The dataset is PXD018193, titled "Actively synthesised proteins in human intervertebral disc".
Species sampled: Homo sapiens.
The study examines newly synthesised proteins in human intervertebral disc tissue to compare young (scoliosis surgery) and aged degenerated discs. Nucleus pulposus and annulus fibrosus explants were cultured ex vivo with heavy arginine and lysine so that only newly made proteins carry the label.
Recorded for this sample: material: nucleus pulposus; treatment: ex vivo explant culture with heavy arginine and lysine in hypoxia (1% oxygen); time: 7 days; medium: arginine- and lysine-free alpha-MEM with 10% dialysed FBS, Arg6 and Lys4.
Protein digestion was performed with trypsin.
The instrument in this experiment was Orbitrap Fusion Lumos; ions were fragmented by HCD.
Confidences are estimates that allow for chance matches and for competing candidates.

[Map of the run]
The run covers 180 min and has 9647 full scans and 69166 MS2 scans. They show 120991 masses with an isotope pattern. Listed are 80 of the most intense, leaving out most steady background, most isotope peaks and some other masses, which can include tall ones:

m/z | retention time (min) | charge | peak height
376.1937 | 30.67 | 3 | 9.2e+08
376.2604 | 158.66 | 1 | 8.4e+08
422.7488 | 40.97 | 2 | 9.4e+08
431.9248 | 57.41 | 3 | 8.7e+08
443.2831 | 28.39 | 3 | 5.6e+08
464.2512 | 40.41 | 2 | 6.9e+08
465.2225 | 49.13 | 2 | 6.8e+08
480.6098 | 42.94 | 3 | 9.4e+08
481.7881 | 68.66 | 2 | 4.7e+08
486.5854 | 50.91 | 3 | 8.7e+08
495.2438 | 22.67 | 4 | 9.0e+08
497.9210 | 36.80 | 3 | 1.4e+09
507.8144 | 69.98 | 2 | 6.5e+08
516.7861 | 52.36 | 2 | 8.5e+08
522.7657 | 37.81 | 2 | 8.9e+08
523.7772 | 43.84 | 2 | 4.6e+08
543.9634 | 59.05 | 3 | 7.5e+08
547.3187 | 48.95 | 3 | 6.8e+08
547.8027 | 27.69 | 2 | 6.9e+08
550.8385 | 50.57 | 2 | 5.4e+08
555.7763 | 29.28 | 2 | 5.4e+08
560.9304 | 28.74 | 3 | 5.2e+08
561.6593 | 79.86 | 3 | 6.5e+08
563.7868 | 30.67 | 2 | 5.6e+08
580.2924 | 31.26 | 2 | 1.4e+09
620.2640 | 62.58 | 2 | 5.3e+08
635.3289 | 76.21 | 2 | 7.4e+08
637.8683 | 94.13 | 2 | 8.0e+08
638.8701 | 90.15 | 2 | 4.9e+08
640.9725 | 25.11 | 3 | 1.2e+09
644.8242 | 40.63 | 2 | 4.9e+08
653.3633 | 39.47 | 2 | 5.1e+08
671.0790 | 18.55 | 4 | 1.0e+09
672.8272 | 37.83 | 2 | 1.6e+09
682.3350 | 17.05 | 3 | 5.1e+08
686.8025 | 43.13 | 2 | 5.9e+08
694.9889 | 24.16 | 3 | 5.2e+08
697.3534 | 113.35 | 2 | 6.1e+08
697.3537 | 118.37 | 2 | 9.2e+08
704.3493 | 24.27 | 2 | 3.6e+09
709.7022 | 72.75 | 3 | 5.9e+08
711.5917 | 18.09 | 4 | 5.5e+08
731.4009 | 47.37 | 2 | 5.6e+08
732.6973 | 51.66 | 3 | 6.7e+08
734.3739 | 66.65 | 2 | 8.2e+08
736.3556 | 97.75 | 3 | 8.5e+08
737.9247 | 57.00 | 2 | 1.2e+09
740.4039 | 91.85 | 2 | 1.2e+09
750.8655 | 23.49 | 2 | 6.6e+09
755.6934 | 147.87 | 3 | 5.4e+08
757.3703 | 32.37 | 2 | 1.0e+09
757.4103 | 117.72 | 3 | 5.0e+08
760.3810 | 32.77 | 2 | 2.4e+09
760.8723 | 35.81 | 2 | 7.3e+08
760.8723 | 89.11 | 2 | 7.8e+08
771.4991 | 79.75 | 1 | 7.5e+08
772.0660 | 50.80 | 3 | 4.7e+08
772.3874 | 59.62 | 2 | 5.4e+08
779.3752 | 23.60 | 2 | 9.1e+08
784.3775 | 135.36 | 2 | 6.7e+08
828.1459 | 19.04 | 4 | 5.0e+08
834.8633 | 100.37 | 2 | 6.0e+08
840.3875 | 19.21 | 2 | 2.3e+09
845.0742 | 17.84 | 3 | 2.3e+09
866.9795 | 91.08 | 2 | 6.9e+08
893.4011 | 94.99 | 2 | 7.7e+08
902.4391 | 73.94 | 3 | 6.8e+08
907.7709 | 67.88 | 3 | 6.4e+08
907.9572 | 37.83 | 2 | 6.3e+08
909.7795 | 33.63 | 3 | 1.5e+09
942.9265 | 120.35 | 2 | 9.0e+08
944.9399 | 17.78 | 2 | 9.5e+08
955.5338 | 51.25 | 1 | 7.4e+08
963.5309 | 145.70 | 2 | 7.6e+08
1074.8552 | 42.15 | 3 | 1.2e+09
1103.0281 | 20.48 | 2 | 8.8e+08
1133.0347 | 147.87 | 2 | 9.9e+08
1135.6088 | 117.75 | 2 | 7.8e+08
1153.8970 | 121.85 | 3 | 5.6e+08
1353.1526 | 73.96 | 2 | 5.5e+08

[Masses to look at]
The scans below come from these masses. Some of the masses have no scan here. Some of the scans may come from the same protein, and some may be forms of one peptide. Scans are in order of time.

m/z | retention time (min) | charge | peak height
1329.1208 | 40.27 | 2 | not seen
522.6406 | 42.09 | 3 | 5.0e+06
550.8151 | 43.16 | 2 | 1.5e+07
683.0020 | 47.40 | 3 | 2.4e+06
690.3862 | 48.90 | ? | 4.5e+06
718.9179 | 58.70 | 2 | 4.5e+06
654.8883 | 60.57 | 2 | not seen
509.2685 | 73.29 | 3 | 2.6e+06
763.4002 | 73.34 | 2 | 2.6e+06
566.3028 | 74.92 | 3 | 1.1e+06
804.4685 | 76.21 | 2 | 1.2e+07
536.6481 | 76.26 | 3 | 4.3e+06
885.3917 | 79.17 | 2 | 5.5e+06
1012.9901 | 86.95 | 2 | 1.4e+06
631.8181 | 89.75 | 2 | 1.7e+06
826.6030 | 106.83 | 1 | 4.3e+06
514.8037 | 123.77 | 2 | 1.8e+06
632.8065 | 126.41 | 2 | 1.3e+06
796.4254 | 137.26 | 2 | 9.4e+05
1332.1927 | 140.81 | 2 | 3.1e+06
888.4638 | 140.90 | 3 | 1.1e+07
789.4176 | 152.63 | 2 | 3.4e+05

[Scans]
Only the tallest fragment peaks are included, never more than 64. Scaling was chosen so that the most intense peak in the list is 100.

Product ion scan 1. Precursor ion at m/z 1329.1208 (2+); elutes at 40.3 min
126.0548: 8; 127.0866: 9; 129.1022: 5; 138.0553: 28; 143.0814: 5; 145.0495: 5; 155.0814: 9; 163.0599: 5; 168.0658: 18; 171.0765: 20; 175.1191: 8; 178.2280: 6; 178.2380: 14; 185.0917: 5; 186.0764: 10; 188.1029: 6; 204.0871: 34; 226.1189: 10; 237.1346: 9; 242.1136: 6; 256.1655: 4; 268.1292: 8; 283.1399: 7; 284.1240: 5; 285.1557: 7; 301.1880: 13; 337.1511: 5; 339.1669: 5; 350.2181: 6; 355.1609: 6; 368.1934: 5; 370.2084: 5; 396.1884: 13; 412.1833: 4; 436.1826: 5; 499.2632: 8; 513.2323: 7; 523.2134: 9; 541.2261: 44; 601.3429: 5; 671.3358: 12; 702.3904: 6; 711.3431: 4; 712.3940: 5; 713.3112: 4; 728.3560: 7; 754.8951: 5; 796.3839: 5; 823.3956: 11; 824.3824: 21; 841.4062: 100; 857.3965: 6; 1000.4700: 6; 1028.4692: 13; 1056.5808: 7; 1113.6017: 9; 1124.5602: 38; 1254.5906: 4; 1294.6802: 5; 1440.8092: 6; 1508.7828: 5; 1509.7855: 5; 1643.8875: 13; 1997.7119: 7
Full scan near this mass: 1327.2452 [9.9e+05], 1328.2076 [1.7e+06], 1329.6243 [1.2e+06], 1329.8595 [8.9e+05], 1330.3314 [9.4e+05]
First choice: VHIN[+1216.4229]TTSDSILLK
Chance of being right: 0.90
Protein: Target of Nesh-SH3 (ABI3BP, Q7Z7G0)
Peak annotations: 237.1346 (b2), 350.2181 (b3), 1294.6802 (b12), 129.1022 (y1-H2O), 368.1934 (b7-H2O++), 138.0553 (ox HexNAc fragment), 168.0658 (ox HexNAc-2H2O), 186.0764 (ox HexNAc-H2O), 204.0871 (ox HexNAc), 1440.8092 (Y0), 1643.8875 (Y1)

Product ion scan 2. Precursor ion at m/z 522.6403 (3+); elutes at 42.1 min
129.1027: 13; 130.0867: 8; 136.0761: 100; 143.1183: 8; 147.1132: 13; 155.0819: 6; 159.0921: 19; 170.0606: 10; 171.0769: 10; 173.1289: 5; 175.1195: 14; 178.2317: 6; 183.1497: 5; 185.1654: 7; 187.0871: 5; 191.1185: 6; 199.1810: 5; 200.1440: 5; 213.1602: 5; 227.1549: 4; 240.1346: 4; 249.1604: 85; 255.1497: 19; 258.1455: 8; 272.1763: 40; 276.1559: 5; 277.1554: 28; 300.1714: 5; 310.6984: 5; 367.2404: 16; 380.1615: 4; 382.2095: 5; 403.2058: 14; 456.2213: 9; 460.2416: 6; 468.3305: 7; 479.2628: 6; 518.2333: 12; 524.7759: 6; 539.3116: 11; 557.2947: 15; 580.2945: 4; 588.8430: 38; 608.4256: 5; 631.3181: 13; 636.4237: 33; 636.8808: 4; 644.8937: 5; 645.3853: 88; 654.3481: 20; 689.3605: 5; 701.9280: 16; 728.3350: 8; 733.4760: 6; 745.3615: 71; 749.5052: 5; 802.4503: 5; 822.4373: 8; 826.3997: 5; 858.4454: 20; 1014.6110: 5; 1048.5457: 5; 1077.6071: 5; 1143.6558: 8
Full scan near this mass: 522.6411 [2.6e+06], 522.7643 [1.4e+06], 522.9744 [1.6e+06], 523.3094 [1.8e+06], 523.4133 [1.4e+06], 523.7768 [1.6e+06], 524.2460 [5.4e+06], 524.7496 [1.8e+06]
First choice: YLIVVRPAPPPSQ[+0.9840]K
Chance of being right: 0.99
Protein: Target of Nesh-SH3 (ABI3BP, Q7Z7G0)
Peak annotations: 147.1132 (y1), 276.1559 (y2), 460.2416 (y4), 557.2947 (y5), 654.3481 (y6), 822.4373 (y8), 1077.6071 (y10), 539.3116 (y10++), 588.8430 (y11++), 645.3853 (y12++), 701.9280 (y13++), 277.1554 (b2), 129.1027 (y1-H2O), 130.0867 (y1-NH3), 258.1455 (y2-H2O), 403.2058 (y8-NH3++), 636.8808 (b12-H2O++), 249.1604 (a2), 185.1654 (internal IV-CO), 213.1602 (internal IV), 468.3305 (internal IVVR), 136.0761 (immonium Y)

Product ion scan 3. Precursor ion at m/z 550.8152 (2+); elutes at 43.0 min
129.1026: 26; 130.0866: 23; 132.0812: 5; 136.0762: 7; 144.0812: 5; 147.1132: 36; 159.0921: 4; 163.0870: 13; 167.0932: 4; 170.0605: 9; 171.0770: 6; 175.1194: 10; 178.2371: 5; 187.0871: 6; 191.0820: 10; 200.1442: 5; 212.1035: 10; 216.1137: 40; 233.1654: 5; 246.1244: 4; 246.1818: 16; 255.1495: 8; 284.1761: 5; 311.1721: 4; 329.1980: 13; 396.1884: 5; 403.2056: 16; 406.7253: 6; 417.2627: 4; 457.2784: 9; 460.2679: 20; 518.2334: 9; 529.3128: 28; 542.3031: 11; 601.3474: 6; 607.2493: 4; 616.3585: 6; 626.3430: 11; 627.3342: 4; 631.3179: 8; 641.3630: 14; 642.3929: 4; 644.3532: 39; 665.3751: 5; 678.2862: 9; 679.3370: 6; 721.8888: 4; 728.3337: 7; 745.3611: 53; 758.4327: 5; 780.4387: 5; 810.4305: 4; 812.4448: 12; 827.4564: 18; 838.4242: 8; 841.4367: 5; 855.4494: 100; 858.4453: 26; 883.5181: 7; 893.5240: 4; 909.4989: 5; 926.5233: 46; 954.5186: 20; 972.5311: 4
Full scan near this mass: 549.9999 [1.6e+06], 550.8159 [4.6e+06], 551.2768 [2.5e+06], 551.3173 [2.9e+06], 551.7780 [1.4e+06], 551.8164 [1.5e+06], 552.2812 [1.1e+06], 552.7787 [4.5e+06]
First choice: [+43.0058]-FLRPSPNVK
Chance of being right: 0.85
Alternatives: none of these 0.15
Protein: Target of Nesh-SH3 (ABI3BP, Q7Z7G0)
Peak annotations: 147.1132 (y1), 246.1818 (y2), 457.2784 (y4), 641.3630 (y6), 191.0820 (b1), 460.2679 (b3), 644.3532 (b5), 855.4494 (b7), 954.5186 (b8), 129.1026 (y1-H2O), 130.0866 (y1-NH3), 780.4387 (y7-NH3), 893.5240 (y8-NH3), 626.3430 (b5-H2O), 838.4242 (b7-NH3), 163.0870 (a1), 616.3585 (a5), 827.4564 (a7), 926.5233 (a8), 542.3031 (precursor-NH3++), 212.1035 (internal PN), 311.1721 (internal PNV), 396.1884 (internal PSPN)

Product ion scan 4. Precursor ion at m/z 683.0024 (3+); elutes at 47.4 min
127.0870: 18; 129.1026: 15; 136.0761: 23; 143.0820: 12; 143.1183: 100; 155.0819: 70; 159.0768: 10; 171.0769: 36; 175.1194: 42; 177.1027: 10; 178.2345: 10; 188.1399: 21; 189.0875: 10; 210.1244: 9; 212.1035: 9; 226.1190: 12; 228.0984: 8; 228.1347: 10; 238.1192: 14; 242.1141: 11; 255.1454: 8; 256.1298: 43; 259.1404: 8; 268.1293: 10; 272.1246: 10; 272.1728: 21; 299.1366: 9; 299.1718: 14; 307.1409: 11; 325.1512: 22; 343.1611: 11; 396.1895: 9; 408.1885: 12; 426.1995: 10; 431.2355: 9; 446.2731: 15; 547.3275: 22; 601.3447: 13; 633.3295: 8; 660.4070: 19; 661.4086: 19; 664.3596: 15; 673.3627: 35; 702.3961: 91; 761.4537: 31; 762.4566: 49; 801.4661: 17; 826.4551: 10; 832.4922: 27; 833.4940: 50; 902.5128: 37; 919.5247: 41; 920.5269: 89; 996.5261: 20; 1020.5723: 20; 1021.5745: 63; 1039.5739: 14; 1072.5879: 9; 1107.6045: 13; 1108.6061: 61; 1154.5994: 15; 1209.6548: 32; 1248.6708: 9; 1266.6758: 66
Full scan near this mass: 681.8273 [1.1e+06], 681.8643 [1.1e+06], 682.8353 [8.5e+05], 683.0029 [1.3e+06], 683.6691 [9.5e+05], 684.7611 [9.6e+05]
First choice: [+57.0215]-IQSTYDQDHTVPAYVPR
Chance of being right: 0.75
Alternatives: none of these 0.25
Protein: Target of Nesh-SH3 (ABI3BP, Q7Z7G0), if the peptide is right
Peak annotations: 175.1194 (y1), 272.1728 (y2), 702.3961 (y6), 801.4661 (y7), 902.5128 (y8), 1039.5739 (y9), 1154.5994 (y10), 299.1718 (b2), 255.1454 (y2-NH3), 259.1404 (y4-NH3++), 143.1183 (a1), 136.0761 (immonium Y)

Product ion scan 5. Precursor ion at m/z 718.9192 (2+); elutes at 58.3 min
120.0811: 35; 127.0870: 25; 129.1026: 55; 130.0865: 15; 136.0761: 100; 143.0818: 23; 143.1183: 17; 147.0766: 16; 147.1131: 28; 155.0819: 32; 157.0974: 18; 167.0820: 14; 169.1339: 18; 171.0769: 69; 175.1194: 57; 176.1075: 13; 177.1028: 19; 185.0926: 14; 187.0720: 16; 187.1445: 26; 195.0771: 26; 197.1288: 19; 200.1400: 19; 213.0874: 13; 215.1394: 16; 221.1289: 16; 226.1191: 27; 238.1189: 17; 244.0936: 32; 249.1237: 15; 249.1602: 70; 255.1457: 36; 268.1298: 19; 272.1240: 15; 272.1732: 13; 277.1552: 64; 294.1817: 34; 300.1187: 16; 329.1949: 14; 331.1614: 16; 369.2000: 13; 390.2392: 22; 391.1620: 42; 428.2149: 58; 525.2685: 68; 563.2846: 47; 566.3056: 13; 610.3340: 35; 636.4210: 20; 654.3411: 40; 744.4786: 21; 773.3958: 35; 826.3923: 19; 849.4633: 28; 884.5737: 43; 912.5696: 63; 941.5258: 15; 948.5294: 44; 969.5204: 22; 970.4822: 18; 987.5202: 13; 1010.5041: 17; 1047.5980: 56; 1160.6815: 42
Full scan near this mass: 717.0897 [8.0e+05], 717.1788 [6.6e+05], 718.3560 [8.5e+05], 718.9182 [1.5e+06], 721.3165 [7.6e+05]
Relative to scan 2, the neutral mass is about 129.08 Da lighter. Shared peaks include that scan's b2. Moved by the same mass: that scan's y2 to 147.0766 (y1 here), y4 to 331.1614 (y3 here), y5 to 428.2149 (y4 here), y6 to 525.2685 (y5 here), y10 to 948.5294 (y9 here).
First choice: YLIVVRPAPPPSQ
Chance of being right: 0.99
Protein: Target of Nesh-SH3 (ABI3BP, Q7Z7G0)
Peak annotations: 147.0766 (y1), 331.1614 (y3), 428.2149 (y4), 525.2685 (y5), 849.4633 (y8), 948.5294 (y9), 1047.5980 (y10), 1160.6815 (y11), 277.1552 (b2), 390.2392 (b3), 744.4786 (b6), 912.5696 (b8), 249.1602 (a2), 884.5737 (a8), 136.0761 (immonium Y)

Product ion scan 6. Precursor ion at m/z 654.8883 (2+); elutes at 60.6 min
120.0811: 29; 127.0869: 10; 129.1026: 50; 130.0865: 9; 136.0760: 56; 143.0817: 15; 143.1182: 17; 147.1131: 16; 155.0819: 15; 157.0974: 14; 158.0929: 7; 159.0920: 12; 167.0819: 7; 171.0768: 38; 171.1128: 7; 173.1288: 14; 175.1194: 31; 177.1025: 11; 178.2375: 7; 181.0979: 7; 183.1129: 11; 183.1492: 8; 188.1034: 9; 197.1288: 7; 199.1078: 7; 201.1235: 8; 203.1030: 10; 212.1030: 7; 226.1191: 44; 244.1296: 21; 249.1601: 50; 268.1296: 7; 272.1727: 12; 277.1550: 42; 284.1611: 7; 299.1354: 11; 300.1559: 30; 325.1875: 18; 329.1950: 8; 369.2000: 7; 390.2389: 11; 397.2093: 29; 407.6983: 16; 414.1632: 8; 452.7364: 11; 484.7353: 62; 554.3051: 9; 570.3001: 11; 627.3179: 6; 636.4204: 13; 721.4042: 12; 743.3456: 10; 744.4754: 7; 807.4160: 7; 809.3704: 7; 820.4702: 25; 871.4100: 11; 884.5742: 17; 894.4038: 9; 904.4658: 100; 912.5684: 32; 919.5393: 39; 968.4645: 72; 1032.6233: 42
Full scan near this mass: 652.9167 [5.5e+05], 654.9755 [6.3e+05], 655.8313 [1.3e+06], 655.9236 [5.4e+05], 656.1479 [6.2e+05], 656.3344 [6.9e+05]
Against scan 5, the neutral mass is about 128.06 Da lighter. Shared peaks include that scan's b2, b3, b6 and b8. Shifted by that mass: that scan's y3 to 203.1030 (y2 here), y4 to 300.1559 (y3 here), y5 to 397.2093 (y4 here), y8 to 721.4042 (y7 here), y9 to 820.4702 (y8 here).
First choice: YLIVVRPAPPPS
Chance of being right: 0.99
Protein: Target of Nesh-SH3 (ABI3BP, Q7Z7G0)
Peak annotations: 203.1030 (y2), 300.1559 (y3), 397.2093 (y4), 721.4042 (y7), 820.4702 (y8), 919.5393 (y9), 1032.6233 (y10), 277.1550 (b2), 390.2389 (b3), 744.4754 (b6), 912.5684 (b8), 249.1601 (a2), 884.5742 (a8), 136.0760 (immonium Y)

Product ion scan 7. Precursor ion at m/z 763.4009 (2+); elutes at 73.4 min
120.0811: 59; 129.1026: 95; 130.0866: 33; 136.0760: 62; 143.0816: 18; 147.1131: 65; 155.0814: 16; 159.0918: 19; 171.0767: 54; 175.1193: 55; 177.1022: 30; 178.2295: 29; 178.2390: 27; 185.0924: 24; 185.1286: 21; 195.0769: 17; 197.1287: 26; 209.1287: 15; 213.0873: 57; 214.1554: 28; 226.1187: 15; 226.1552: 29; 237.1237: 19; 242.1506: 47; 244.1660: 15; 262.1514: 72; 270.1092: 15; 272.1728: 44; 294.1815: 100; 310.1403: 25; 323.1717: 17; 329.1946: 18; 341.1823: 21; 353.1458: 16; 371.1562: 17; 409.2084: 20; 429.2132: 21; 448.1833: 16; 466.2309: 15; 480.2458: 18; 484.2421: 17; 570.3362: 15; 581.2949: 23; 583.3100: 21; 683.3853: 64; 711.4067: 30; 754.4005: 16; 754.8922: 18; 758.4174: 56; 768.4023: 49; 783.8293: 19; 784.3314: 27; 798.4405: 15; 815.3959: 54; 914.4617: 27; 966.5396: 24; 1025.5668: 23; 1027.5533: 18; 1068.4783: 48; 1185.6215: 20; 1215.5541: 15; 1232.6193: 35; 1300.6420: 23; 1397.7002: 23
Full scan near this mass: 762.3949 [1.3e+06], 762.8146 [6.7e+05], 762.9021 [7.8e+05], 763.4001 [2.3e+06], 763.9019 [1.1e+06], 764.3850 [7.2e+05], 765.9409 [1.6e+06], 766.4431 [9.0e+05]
First choice: KPDGTLVSFTADFK
Chance of being right: 0.99
Protein: Out at first protein homolog (OAF, Q86UD1)
Peak annotations: 147.1131 (y1), 294.1815 (y2), 409.2084 (y3), 480.2458 (y4), 581.2949 (y5), 815.3959 (y7), 914.4617 (y8), 1027.5533 (y9), 1185.6215 (y11), 1300.6420 (y12), 1397.7002 (y13), 226.1552 (b2), 341.1823 (b3), 711.4067 (b7), 798.4405 (b8), 1232.6193 (b12), 129.1026 (y1-H2O), 130.0866 (y1-NH3), 209.1287 (b2-NH3), 323.1717 (b3-H2O), 754.4005 (precursor-H2O++), 754.8922 (precursor-NH3++), 270.1092 (internal PDG), 371.1562 (internal PDGT), 484.2421 (internal PDGTL), 583.3100 (internal PDGTLV), 120.0811 (immonium F)

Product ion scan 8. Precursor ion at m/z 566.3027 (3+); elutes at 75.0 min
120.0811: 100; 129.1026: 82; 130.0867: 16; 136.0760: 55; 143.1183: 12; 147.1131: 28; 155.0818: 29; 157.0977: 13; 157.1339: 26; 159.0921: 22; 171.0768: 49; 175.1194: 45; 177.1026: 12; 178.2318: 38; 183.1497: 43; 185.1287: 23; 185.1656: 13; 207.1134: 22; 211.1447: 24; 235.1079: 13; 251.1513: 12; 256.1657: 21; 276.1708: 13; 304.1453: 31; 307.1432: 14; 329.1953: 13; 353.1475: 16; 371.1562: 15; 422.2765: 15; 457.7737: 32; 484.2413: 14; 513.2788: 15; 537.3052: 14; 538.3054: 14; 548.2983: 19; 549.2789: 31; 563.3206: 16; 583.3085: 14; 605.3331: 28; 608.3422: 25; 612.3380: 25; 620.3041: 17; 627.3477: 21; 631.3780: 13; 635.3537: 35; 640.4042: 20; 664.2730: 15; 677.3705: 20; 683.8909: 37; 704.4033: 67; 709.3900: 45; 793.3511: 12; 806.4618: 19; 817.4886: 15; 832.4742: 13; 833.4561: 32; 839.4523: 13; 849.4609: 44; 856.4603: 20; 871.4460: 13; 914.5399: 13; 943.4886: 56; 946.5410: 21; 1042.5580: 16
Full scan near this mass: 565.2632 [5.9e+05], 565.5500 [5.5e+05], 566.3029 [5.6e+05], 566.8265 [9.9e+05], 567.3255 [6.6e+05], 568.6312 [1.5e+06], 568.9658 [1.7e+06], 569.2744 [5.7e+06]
First choice: K[+43.0058]PDGTLVSFTADFKK
Chance of being right: 0.75
Alternatives: [+43.0058]-KPDGTLVSFTADFKK 0.15
Localization is not certain.
Protein: Out at first protein homolog (OAF, Q86UD1)
Peak annotations (first sequence): 147.1131 (y1), 422.2765 (y3), 537.3052 (y4), 608.3422 (y5), 709.3900 (y6), 856.4603 (y7), 943.4886 (y8), 1042.5580 (y9), 129.1026 (y1-H2O), 130.0867 (y1-NH3), 251.1513 (b2-H2O), 371.1562 (internal PDGT), 484.2413 (internal PDGTL), 583.3085 (internal PDGTLV), 120.0811 (immonium F)

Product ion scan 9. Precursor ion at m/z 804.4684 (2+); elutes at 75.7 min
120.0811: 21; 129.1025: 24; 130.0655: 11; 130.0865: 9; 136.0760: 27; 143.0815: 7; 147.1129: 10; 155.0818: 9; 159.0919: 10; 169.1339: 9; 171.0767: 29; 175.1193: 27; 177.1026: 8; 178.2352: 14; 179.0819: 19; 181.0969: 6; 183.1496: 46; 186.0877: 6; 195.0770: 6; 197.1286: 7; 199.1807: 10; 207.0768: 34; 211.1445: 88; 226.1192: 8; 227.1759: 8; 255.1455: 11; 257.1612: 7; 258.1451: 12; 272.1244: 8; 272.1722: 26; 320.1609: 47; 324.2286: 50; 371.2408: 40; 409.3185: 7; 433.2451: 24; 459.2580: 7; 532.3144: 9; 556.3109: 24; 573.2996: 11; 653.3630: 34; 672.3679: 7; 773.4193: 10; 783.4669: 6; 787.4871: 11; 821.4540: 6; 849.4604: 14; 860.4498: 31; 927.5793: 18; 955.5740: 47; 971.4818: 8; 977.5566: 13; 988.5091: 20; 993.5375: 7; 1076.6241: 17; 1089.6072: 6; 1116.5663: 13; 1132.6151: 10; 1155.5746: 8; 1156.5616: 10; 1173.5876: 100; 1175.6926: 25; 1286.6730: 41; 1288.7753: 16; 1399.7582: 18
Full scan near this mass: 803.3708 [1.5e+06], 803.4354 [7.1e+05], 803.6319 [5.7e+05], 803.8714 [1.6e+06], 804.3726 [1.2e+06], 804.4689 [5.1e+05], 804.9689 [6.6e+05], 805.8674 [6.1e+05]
First choice: [+43.0058]-YLIVVRPAPPPSQK
Chance of being right: 0.85
Alternatives: none of these 0.15
Protein: Target of Nesh-SH3 (ABI3BP, Q7Z7G0)
Peak annotations: 147.1129 (y1), 459.2580 (y4), 556.3109 (y5), 653.3630 (y6), 821.4540 (y8), 977.5566 (y9), 1076.6241 (y10), 1175.6926 (y11), 1288.7753 (y12), 207.0768 (b1), 320.1609 (b2), 433.2451 (b3), 532.3144 (b4), 787.4871 (b6), 955.5740 (b8), 129.1025 (y1-H2O), 130.0865 (y1-NH3), 257.1612 (y2-H2O), 258.1451 (y2-NH3), 179.0819 (a1), 927.5793 (a8), 136.0760 (immonium Y)

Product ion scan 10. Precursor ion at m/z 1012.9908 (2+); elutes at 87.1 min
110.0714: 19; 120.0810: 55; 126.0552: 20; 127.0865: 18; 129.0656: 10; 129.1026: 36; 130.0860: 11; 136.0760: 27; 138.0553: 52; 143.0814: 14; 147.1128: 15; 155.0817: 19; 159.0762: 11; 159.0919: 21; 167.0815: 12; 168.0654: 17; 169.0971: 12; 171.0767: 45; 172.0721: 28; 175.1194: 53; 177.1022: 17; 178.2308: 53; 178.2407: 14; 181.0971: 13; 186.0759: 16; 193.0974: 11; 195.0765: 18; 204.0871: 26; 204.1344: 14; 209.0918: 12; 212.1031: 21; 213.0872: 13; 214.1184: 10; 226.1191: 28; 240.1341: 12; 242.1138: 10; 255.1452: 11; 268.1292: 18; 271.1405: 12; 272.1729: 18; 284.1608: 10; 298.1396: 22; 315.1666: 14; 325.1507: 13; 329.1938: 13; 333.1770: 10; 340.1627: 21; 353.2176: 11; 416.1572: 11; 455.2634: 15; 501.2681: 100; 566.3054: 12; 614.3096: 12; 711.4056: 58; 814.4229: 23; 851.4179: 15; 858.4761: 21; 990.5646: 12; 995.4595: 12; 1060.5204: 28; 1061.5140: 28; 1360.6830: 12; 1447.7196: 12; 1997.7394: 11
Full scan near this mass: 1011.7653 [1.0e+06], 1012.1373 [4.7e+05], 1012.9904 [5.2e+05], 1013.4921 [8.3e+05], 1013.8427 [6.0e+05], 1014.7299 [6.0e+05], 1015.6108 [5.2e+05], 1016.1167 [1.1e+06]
First choice: GYGSNVSPNQYFPLPAEGK
Chance of being right: 0.90
Protein: Target of Nesh-SH3 (ABI3BP, Q7Z7G0)
Peak annotations: 147.1128 (y1), 204.1344 (y2), 333.1770 (y3), 501.2681 (y5), 711.4056 (y7), 858.4761 (y8), 1360.6830 (y12), 1447.7196 (y13), 129.1026 (y1-H2O), 130.0860 (y1-NH3), 315.1666 (y3-H2O), 193.0974 (a2), 284.1608 (internal VSP), 298.1396 (internal PAE), 340.1627 (internal PNQ), 455.2634 (internal FPLP), 120.0810 (immonium F), 136.0760 (immonium Y)

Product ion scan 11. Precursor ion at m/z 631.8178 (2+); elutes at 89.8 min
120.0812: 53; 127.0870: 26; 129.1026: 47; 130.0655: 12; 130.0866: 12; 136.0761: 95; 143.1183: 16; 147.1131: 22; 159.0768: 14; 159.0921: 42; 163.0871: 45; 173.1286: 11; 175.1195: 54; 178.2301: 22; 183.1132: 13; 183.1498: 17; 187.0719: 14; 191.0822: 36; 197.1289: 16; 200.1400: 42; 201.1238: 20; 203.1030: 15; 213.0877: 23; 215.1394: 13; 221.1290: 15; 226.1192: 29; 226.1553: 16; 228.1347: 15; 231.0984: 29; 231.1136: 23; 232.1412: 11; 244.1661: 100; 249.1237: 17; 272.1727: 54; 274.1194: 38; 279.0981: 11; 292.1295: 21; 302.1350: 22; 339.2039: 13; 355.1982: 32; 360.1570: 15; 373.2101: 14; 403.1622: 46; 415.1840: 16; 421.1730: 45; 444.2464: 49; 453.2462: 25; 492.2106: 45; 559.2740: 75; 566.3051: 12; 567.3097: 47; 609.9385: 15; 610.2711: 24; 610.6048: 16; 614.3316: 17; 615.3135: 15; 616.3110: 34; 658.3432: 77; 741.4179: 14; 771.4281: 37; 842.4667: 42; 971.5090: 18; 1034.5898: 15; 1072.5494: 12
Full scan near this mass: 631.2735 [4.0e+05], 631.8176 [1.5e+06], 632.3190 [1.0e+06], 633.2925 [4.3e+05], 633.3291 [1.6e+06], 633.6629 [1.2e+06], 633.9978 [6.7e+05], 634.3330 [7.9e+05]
First choice: [+43.0058]-FTEAIVDAEPK
Chance of being right: 0.90
Protein: Target of Nesh-SH3 (ABI3BP, Q7Z7G0)
Peak annotations: 147.1131 (y1), 244.1661 (y2), 373.2101 (y3), 444.2464 (y4), 559.2740 (y5), 658.3432 (y6), 771.4281 (y7), 842.4667 (y8), 971.5090 (y9), 1072.5494 (y10), 191.0822 (b1), 292.1295 (b2), 421.1730 (b3), 492.2106 (b4), 129.1026 (y1-H2O), 130.0866 (y1-NH3), 226.1553 (y2-H2O), 355.1982 (y3-H2O), 274.1194 (b2-H2O), 403.1622 (b3-H2O), 163.0871 (a1), 159.0768 (internal DA-CO), 187.0719 (internal DA), 203.1030 (internal TE-CO), 213.0877 (internal TE-H2O), 231.0984 (internal TE), 302.1350 (internal TEA), 415.1840 (internal VDAE), 120.0812 (immonium F)

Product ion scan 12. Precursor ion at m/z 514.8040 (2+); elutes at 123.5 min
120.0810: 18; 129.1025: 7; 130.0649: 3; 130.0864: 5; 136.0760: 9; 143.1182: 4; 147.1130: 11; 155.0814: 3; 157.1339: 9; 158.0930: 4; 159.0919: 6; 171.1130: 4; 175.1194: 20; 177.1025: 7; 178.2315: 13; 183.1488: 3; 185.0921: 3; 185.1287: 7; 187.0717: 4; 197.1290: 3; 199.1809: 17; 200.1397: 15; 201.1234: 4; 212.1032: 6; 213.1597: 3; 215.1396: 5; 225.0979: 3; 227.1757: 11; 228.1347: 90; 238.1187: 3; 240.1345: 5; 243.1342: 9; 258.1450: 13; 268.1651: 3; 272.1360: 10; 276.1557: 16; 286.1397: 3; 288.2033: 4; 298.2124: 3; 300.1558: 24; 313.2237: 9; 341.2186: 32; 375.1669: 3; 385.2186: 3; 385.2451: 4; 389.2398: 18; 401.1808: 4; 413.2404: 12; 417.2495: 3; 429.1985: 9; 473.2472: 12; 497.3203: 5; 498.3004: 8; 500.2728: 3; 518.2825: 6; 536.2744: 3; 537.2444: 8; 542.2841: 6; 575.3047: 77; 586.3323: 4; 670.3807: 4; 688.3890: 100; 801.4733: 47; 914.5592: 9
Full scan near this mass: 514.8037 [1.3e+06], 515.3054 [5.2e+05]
First choice: [+43.0058]-ALILGELEK
Chance of being right: 0.85
Alternatives: none of these 0.15
Protein: Out at first protein homolog (OAF, Q86UD1)
Peak annotations: 147.1130 (y1), 276.1557 (y2), 389.2398 (y3), 518.2825 (y4), 575.3047 (y5), 688.3890 (y6), 801.4733 (y7), 914.5592 (y8), 228.1347 (b2), 341.2186 (b3), 129.1025 (y1-H2O), 130.0864 (y1-NH3), 258.1450 (y2-H2O), 500.2728 (y4-H2O), 670.3807 (y6-H2O), 200.1397 (a2), 313.2237 (a3), 143.1182 (internal LG-CO), 171.1130 (internal LG), 187.0717 (internal GE), 199.1809 (internal LI-CO), 215.1396 (internal EL-CO), 227.1757 (internal LI), 243.1342 (internal EL), 300.1558 (internal LGE), 413.2404 (internal ILGE), 429.1985 (internal GELE)

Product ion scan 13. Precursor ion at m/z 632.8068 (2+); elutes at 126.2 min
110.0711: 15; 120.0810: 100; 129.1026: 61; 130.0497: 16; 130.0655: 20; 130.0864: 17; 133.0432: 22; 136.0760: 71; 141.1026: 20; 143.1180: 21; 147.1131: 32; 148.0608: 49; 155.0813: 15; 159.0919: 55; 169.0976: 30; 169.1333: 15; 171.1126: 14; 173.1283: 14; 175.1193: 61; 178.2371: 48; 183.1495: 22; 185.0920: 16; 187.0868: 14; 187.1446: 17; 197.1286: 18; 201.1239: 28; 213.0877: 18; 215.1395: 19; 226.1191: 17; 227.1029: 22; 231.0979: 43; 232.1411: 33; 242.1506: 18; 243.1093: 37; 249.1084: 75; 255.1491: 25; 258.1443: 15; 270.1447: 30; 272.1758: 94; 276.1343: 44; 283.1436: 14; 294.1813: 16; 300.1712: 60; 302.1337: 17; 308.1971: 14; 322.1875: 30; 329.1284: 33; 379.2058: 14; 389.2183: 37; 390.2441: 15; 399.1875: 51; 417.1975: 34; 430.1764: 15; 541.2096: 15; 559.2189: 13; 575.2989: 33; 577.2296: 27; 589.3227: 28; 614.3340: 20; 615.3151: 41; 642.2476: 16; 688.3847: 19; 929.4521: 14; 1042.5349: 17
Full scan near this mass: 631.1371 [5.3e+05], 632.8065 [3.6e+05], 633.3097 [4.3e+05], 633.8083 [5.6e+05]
First choice: WIFQIC[+57.0215]PATE
Chance of being right: 0.99
Protein: Target of Nesh-SH3 (ABI3BP, Q7Z7G0)
Peak annotations: 148.0608 (y1), 249.1084 (y2), 417.1975 (y4), 577.2296 (y5), 300.1712 (b2), 575.2989 (b4), 688.3847 (b5), 130.0497 (y1-H2O), 231.0979 (y2-H2O), 302.1337 (y3-H2O), 399.1875 (y4-H2O), 559.2189 (y5-H2O), 272.1758 (a2), 270.1447 (internal PAT), 329.1284 (internal C[+57.0215]PA), 389.2183 (internal IFQ), 430.1764 (internal C[+57.0215]PAT), 120.0810 (immonium F), 133.0432 (immonium C(cam)), 159.0919 (immonium W)

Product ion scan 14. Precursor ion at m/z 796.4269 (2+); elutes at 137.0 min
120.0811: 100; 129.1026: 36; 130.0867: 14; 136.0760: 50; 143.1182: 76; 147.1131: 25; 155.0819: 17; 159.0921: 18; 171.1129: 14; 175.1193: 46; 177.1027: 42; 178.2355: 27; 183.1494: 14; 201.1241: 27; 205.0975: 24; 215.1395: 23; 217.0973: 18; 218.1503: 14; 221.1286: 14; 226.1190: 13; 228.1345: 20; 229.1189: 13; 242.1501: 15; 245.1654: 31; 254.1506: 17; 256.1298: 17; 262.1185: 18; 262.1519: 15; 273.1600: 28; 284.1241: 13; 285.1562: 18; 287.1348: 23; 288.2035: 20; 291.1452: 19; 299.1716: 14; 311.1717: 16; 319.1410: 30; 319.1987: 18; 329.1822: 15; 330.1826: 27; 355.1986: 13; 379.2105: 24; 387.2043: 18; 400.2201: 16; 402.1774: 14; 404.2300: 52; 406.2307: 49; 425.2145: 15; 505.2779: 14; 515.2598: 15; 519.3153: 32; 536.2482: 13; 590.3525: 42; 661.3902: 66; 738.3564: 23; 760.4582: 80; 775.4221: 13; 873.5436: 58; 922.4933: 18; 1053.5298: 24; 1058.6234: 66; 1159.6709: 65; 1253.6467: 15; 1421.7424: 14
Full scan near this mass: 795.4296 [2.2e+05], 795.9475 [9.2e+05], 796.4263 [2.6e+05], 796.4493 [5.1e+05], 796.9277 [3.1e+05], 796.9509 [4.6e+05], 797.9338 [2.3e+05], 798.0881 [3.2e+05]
First choice: [+57.0215]-LPASLMFEISDALK
Chance of being right: 0.40
Alternatives: none of these 0.60
Protein: Target of Nesh-SH3 (ABI3BP, Q7Z7G0), if the peptide is right
Peak annotations: 147.1131 (y1), 775.4221 (y7), 922.4933 (y8), 1053.5298 (y9), 1253.6467 (y11), 1421.7424 (y13), 171.1129 (b1), 129.1026 (y1-H2O), 130.0867 (y1-NH3), 379.2105 (y7-H2O++), 143.1182 (a1), 120.0811 (immonium F)

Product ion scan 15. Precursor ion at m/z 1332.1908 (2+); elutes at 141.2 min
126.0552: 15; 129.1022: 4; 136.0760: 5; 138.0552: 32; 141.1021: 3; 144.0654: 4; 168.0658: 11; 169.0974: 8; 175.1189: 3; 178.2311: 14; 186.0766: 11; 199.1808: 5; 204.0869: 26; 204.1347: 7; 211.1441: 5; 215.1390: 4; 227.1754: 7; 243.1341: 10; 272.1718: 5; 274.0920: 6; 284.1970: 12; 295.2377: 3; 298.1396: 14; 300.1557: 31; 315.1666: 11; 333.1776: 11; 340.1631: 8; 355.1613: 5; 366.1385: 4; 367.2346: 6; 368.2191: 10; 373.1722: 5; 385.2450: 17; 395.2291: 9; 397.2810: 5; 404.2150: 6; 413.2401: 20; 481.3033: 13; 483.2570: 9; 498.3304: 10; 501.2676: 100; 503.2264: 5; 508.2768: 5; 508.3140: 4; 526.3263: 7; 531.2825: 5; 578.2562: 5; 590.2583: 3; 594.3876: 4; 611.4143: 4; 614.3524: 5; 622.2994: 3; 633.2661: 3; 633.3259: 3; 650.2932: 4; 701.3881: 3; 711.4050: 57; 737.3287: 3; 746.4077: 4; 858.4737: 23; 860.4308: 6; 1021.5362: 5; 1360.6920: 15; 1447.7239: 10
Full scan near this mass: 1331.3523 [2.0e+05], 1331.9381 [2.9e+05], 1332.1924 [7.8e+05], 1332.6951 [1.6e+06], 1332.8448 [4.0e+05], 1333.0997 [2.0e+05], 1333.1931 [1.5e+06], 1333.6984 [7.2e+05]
Compared with scan 10, this peptide measures about 638.40 Da heavier. Shared peaks include scan 10's y2, y3, y5, y7, y8, y12 and y13.
First choice: LEGLLLGYGSNVSPNQYFPLPAEGK
Chance of being right: 0.99
Protein: Target of Nesh-SH3 (ABI3BP, Q7Z7G0)
Peak annotations: 204.1347 (y2), 333.1776 (y3), 404.2150 (y4), 501.2676 (y5), 614.3524 (y6), 711.4050 (y7), 858.4737 (y8), 1021.5362 (y9), 1360.6920 (y12), 1447.7239 (y13), 243.1341 (b2), 300.1557 (b3), 413.2401 (b4), 526.3263 (b5), 129.1022 (y1-H2O), 315.1666 (y3-H2O), 483.2570 (y5-H2O), 395.2291 (b4-H2O), 508.3140 (b5-H2O), 215.1390 (a2), 385.2450 (a4), 498.3304 (a5), 141.1021 (internal PA-CO), 169.0974 (internal PA), 199.1808 (internal LL-CO), 211.1441 (internal PL), 227.1754 (internal LL), 284.1970 (internal GLL), 298.1396 (internal PAE), 340.1631 (internal PNQ), 355.1613 (internal PAEG), 397.2810 (internal GLLL), 503.2264 (internal PNQY), 508.2768 (internal PLPAE), 650.2932 (internal PNQYF), 136.0760 (immonium Y)

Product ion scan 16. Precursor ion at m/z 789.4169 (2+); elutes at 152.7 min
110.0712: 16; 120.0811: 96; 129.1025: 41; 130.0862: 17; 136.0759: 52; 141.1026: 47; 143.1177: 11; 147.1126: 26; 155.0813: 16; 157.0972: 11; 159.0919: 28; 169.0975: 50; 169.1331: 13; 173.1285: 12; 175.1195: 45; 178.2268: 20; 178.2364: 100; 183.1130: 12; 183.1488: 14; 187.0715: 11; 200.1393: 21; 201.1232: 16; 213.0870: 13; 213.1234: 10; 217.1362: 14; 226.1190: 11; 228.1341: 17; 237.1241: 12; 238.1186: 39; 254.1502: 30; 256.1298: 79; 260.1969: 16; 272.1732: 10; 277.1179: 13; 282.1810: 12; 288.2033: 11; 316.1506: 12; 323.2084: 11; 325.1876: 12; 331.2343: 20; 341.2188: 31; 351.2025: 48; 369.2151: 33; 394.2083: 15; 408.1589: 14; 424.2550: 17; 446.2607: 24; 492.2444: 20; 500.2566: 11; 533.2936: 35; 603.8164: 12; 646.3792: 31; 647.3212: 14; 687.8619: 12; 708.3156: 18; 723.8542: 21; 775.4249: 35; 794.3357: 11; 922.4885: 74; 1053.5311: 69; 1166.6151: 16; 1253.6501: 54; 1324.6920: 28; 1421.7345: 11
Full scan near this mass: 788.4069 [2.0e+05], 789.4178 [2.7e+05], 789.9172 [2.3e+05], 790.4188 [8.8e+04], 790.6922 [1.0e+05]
First choice: [+43.0058]-LPASLMFEISDALK
Chance of being right: 0.80
Alternatives: none of these 0.20
Protein: Target of Nesh-SH3 (ABI3BP, Q7Z7G0), if the peptide is right
Peak annotations: 147.1126 (y1), 260.1969 (y2), 331.2343 (y3), 446.2607 (y4), 533.2936 (y5), 646.3792 (y6), 775.4249 (y7), 922.4885 (y8), 1053.5311 (y9), 1166.6151 (y10), 1253.6501 (y11), 1324.6920 (y12), 1421.7345 (y13), 157.0972 (b1), 254.1502 (b2), 325.1876 (b3), 130.0862 (y1-NH3), 394.2083 (b4-H2O), 129.1025 (a1), 238.1186 (internal PAS-H2O), 256.1298 (internal PAS), 316.1506 (internal ISD), 369.2151 (internal PASL), 408.1589 (internal MFE), 500.2566 (internal PASLM), 647.3212 (internal PASLMF), 120.0811 (immonium F)

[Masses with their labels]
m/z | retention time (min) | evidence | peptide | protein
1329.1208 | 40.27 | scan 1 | VHIN[+1216.4229]TTSDSILLK | ABI3BP
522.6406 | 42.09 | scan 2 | YLIVVRPAPPPSQ[+0.9840]K | ABI3BP
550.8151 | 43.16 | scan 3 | [+43.0058]-FLRPSPNVK | ABI3BP
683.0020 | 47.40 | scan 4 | [+57.0215]-IQSTYDQDHTVPAYVPR (uncertain) | ABI3BP, if the peptide is right
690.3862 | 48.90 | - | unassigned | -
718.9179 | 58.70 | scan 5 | YLIVVRPAPPPSQ | ABI3BP
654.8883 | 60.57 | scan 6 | YLIVVRPAPPPS | ABI3BP
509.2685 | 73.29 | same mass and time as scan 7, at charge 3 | KPDGTLVSFTADFK | OAF
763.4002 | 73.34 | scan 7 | KPDGTLVSFTADFK | OAF
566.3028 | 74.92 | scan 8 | K[+43.0058]PDGTLVSFTADFKK (site uncertain) | OAF
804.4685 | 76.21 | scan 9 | [+43.0058]-YLIVVRPAPPPSQK | ABI3BP
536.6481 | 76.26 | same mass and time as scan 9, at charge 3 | [+43.0058]-YLIVVRPAPPPSQK | ABI3BP
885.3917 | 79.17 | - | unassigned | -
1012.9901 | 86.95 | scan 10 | GYGSNVSPNQYFPLPAEGK | ABI3BP
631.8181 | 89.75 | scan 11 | [+43.0058]-FTEAIVDAEPK | ABI3BP
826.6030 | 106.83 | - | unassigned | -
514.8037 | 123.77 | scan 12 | [+43.0058]-ALILGELEK | OAF
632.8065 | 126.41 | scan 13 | WIFQIC[+57.0215]PATE | ABI3BP
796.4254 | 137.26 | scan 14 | [+57.0215]-LPASLMFEISDALK (only a guess) | ABI3BP, if the peptide is right
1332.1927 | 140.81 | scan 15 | LEGLLLGYGSNVSPNQYFPLPAEGK | ABI3BP
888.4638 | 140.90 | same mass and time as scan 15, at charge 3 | LEGLLLGYGSNVSPNQYFPLPAEGK | ABI3BP
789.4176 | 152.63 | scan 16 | [+43.0058]-LPASLMFEISDALK (uncertain) | ABI3BP, if the peptide is right

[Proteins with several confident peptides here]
- Scans 1, 2, 3, 5, 6, 9, 10, 11, 13 and 15: 9 peptides of Target of Nesh-SH3 (ABI3BP, Q7Z7G0). These scans cover residues 34-105 and 169-178 of its 1068 residues. Scans 4, 14 and 16 may belong here too.
- Scans 7, 8 and 12: 3 peptides of Out at first protein homolog (OAF, Q86UD1). These scans cover residues 63-77 and 84-92 of its 273 residues.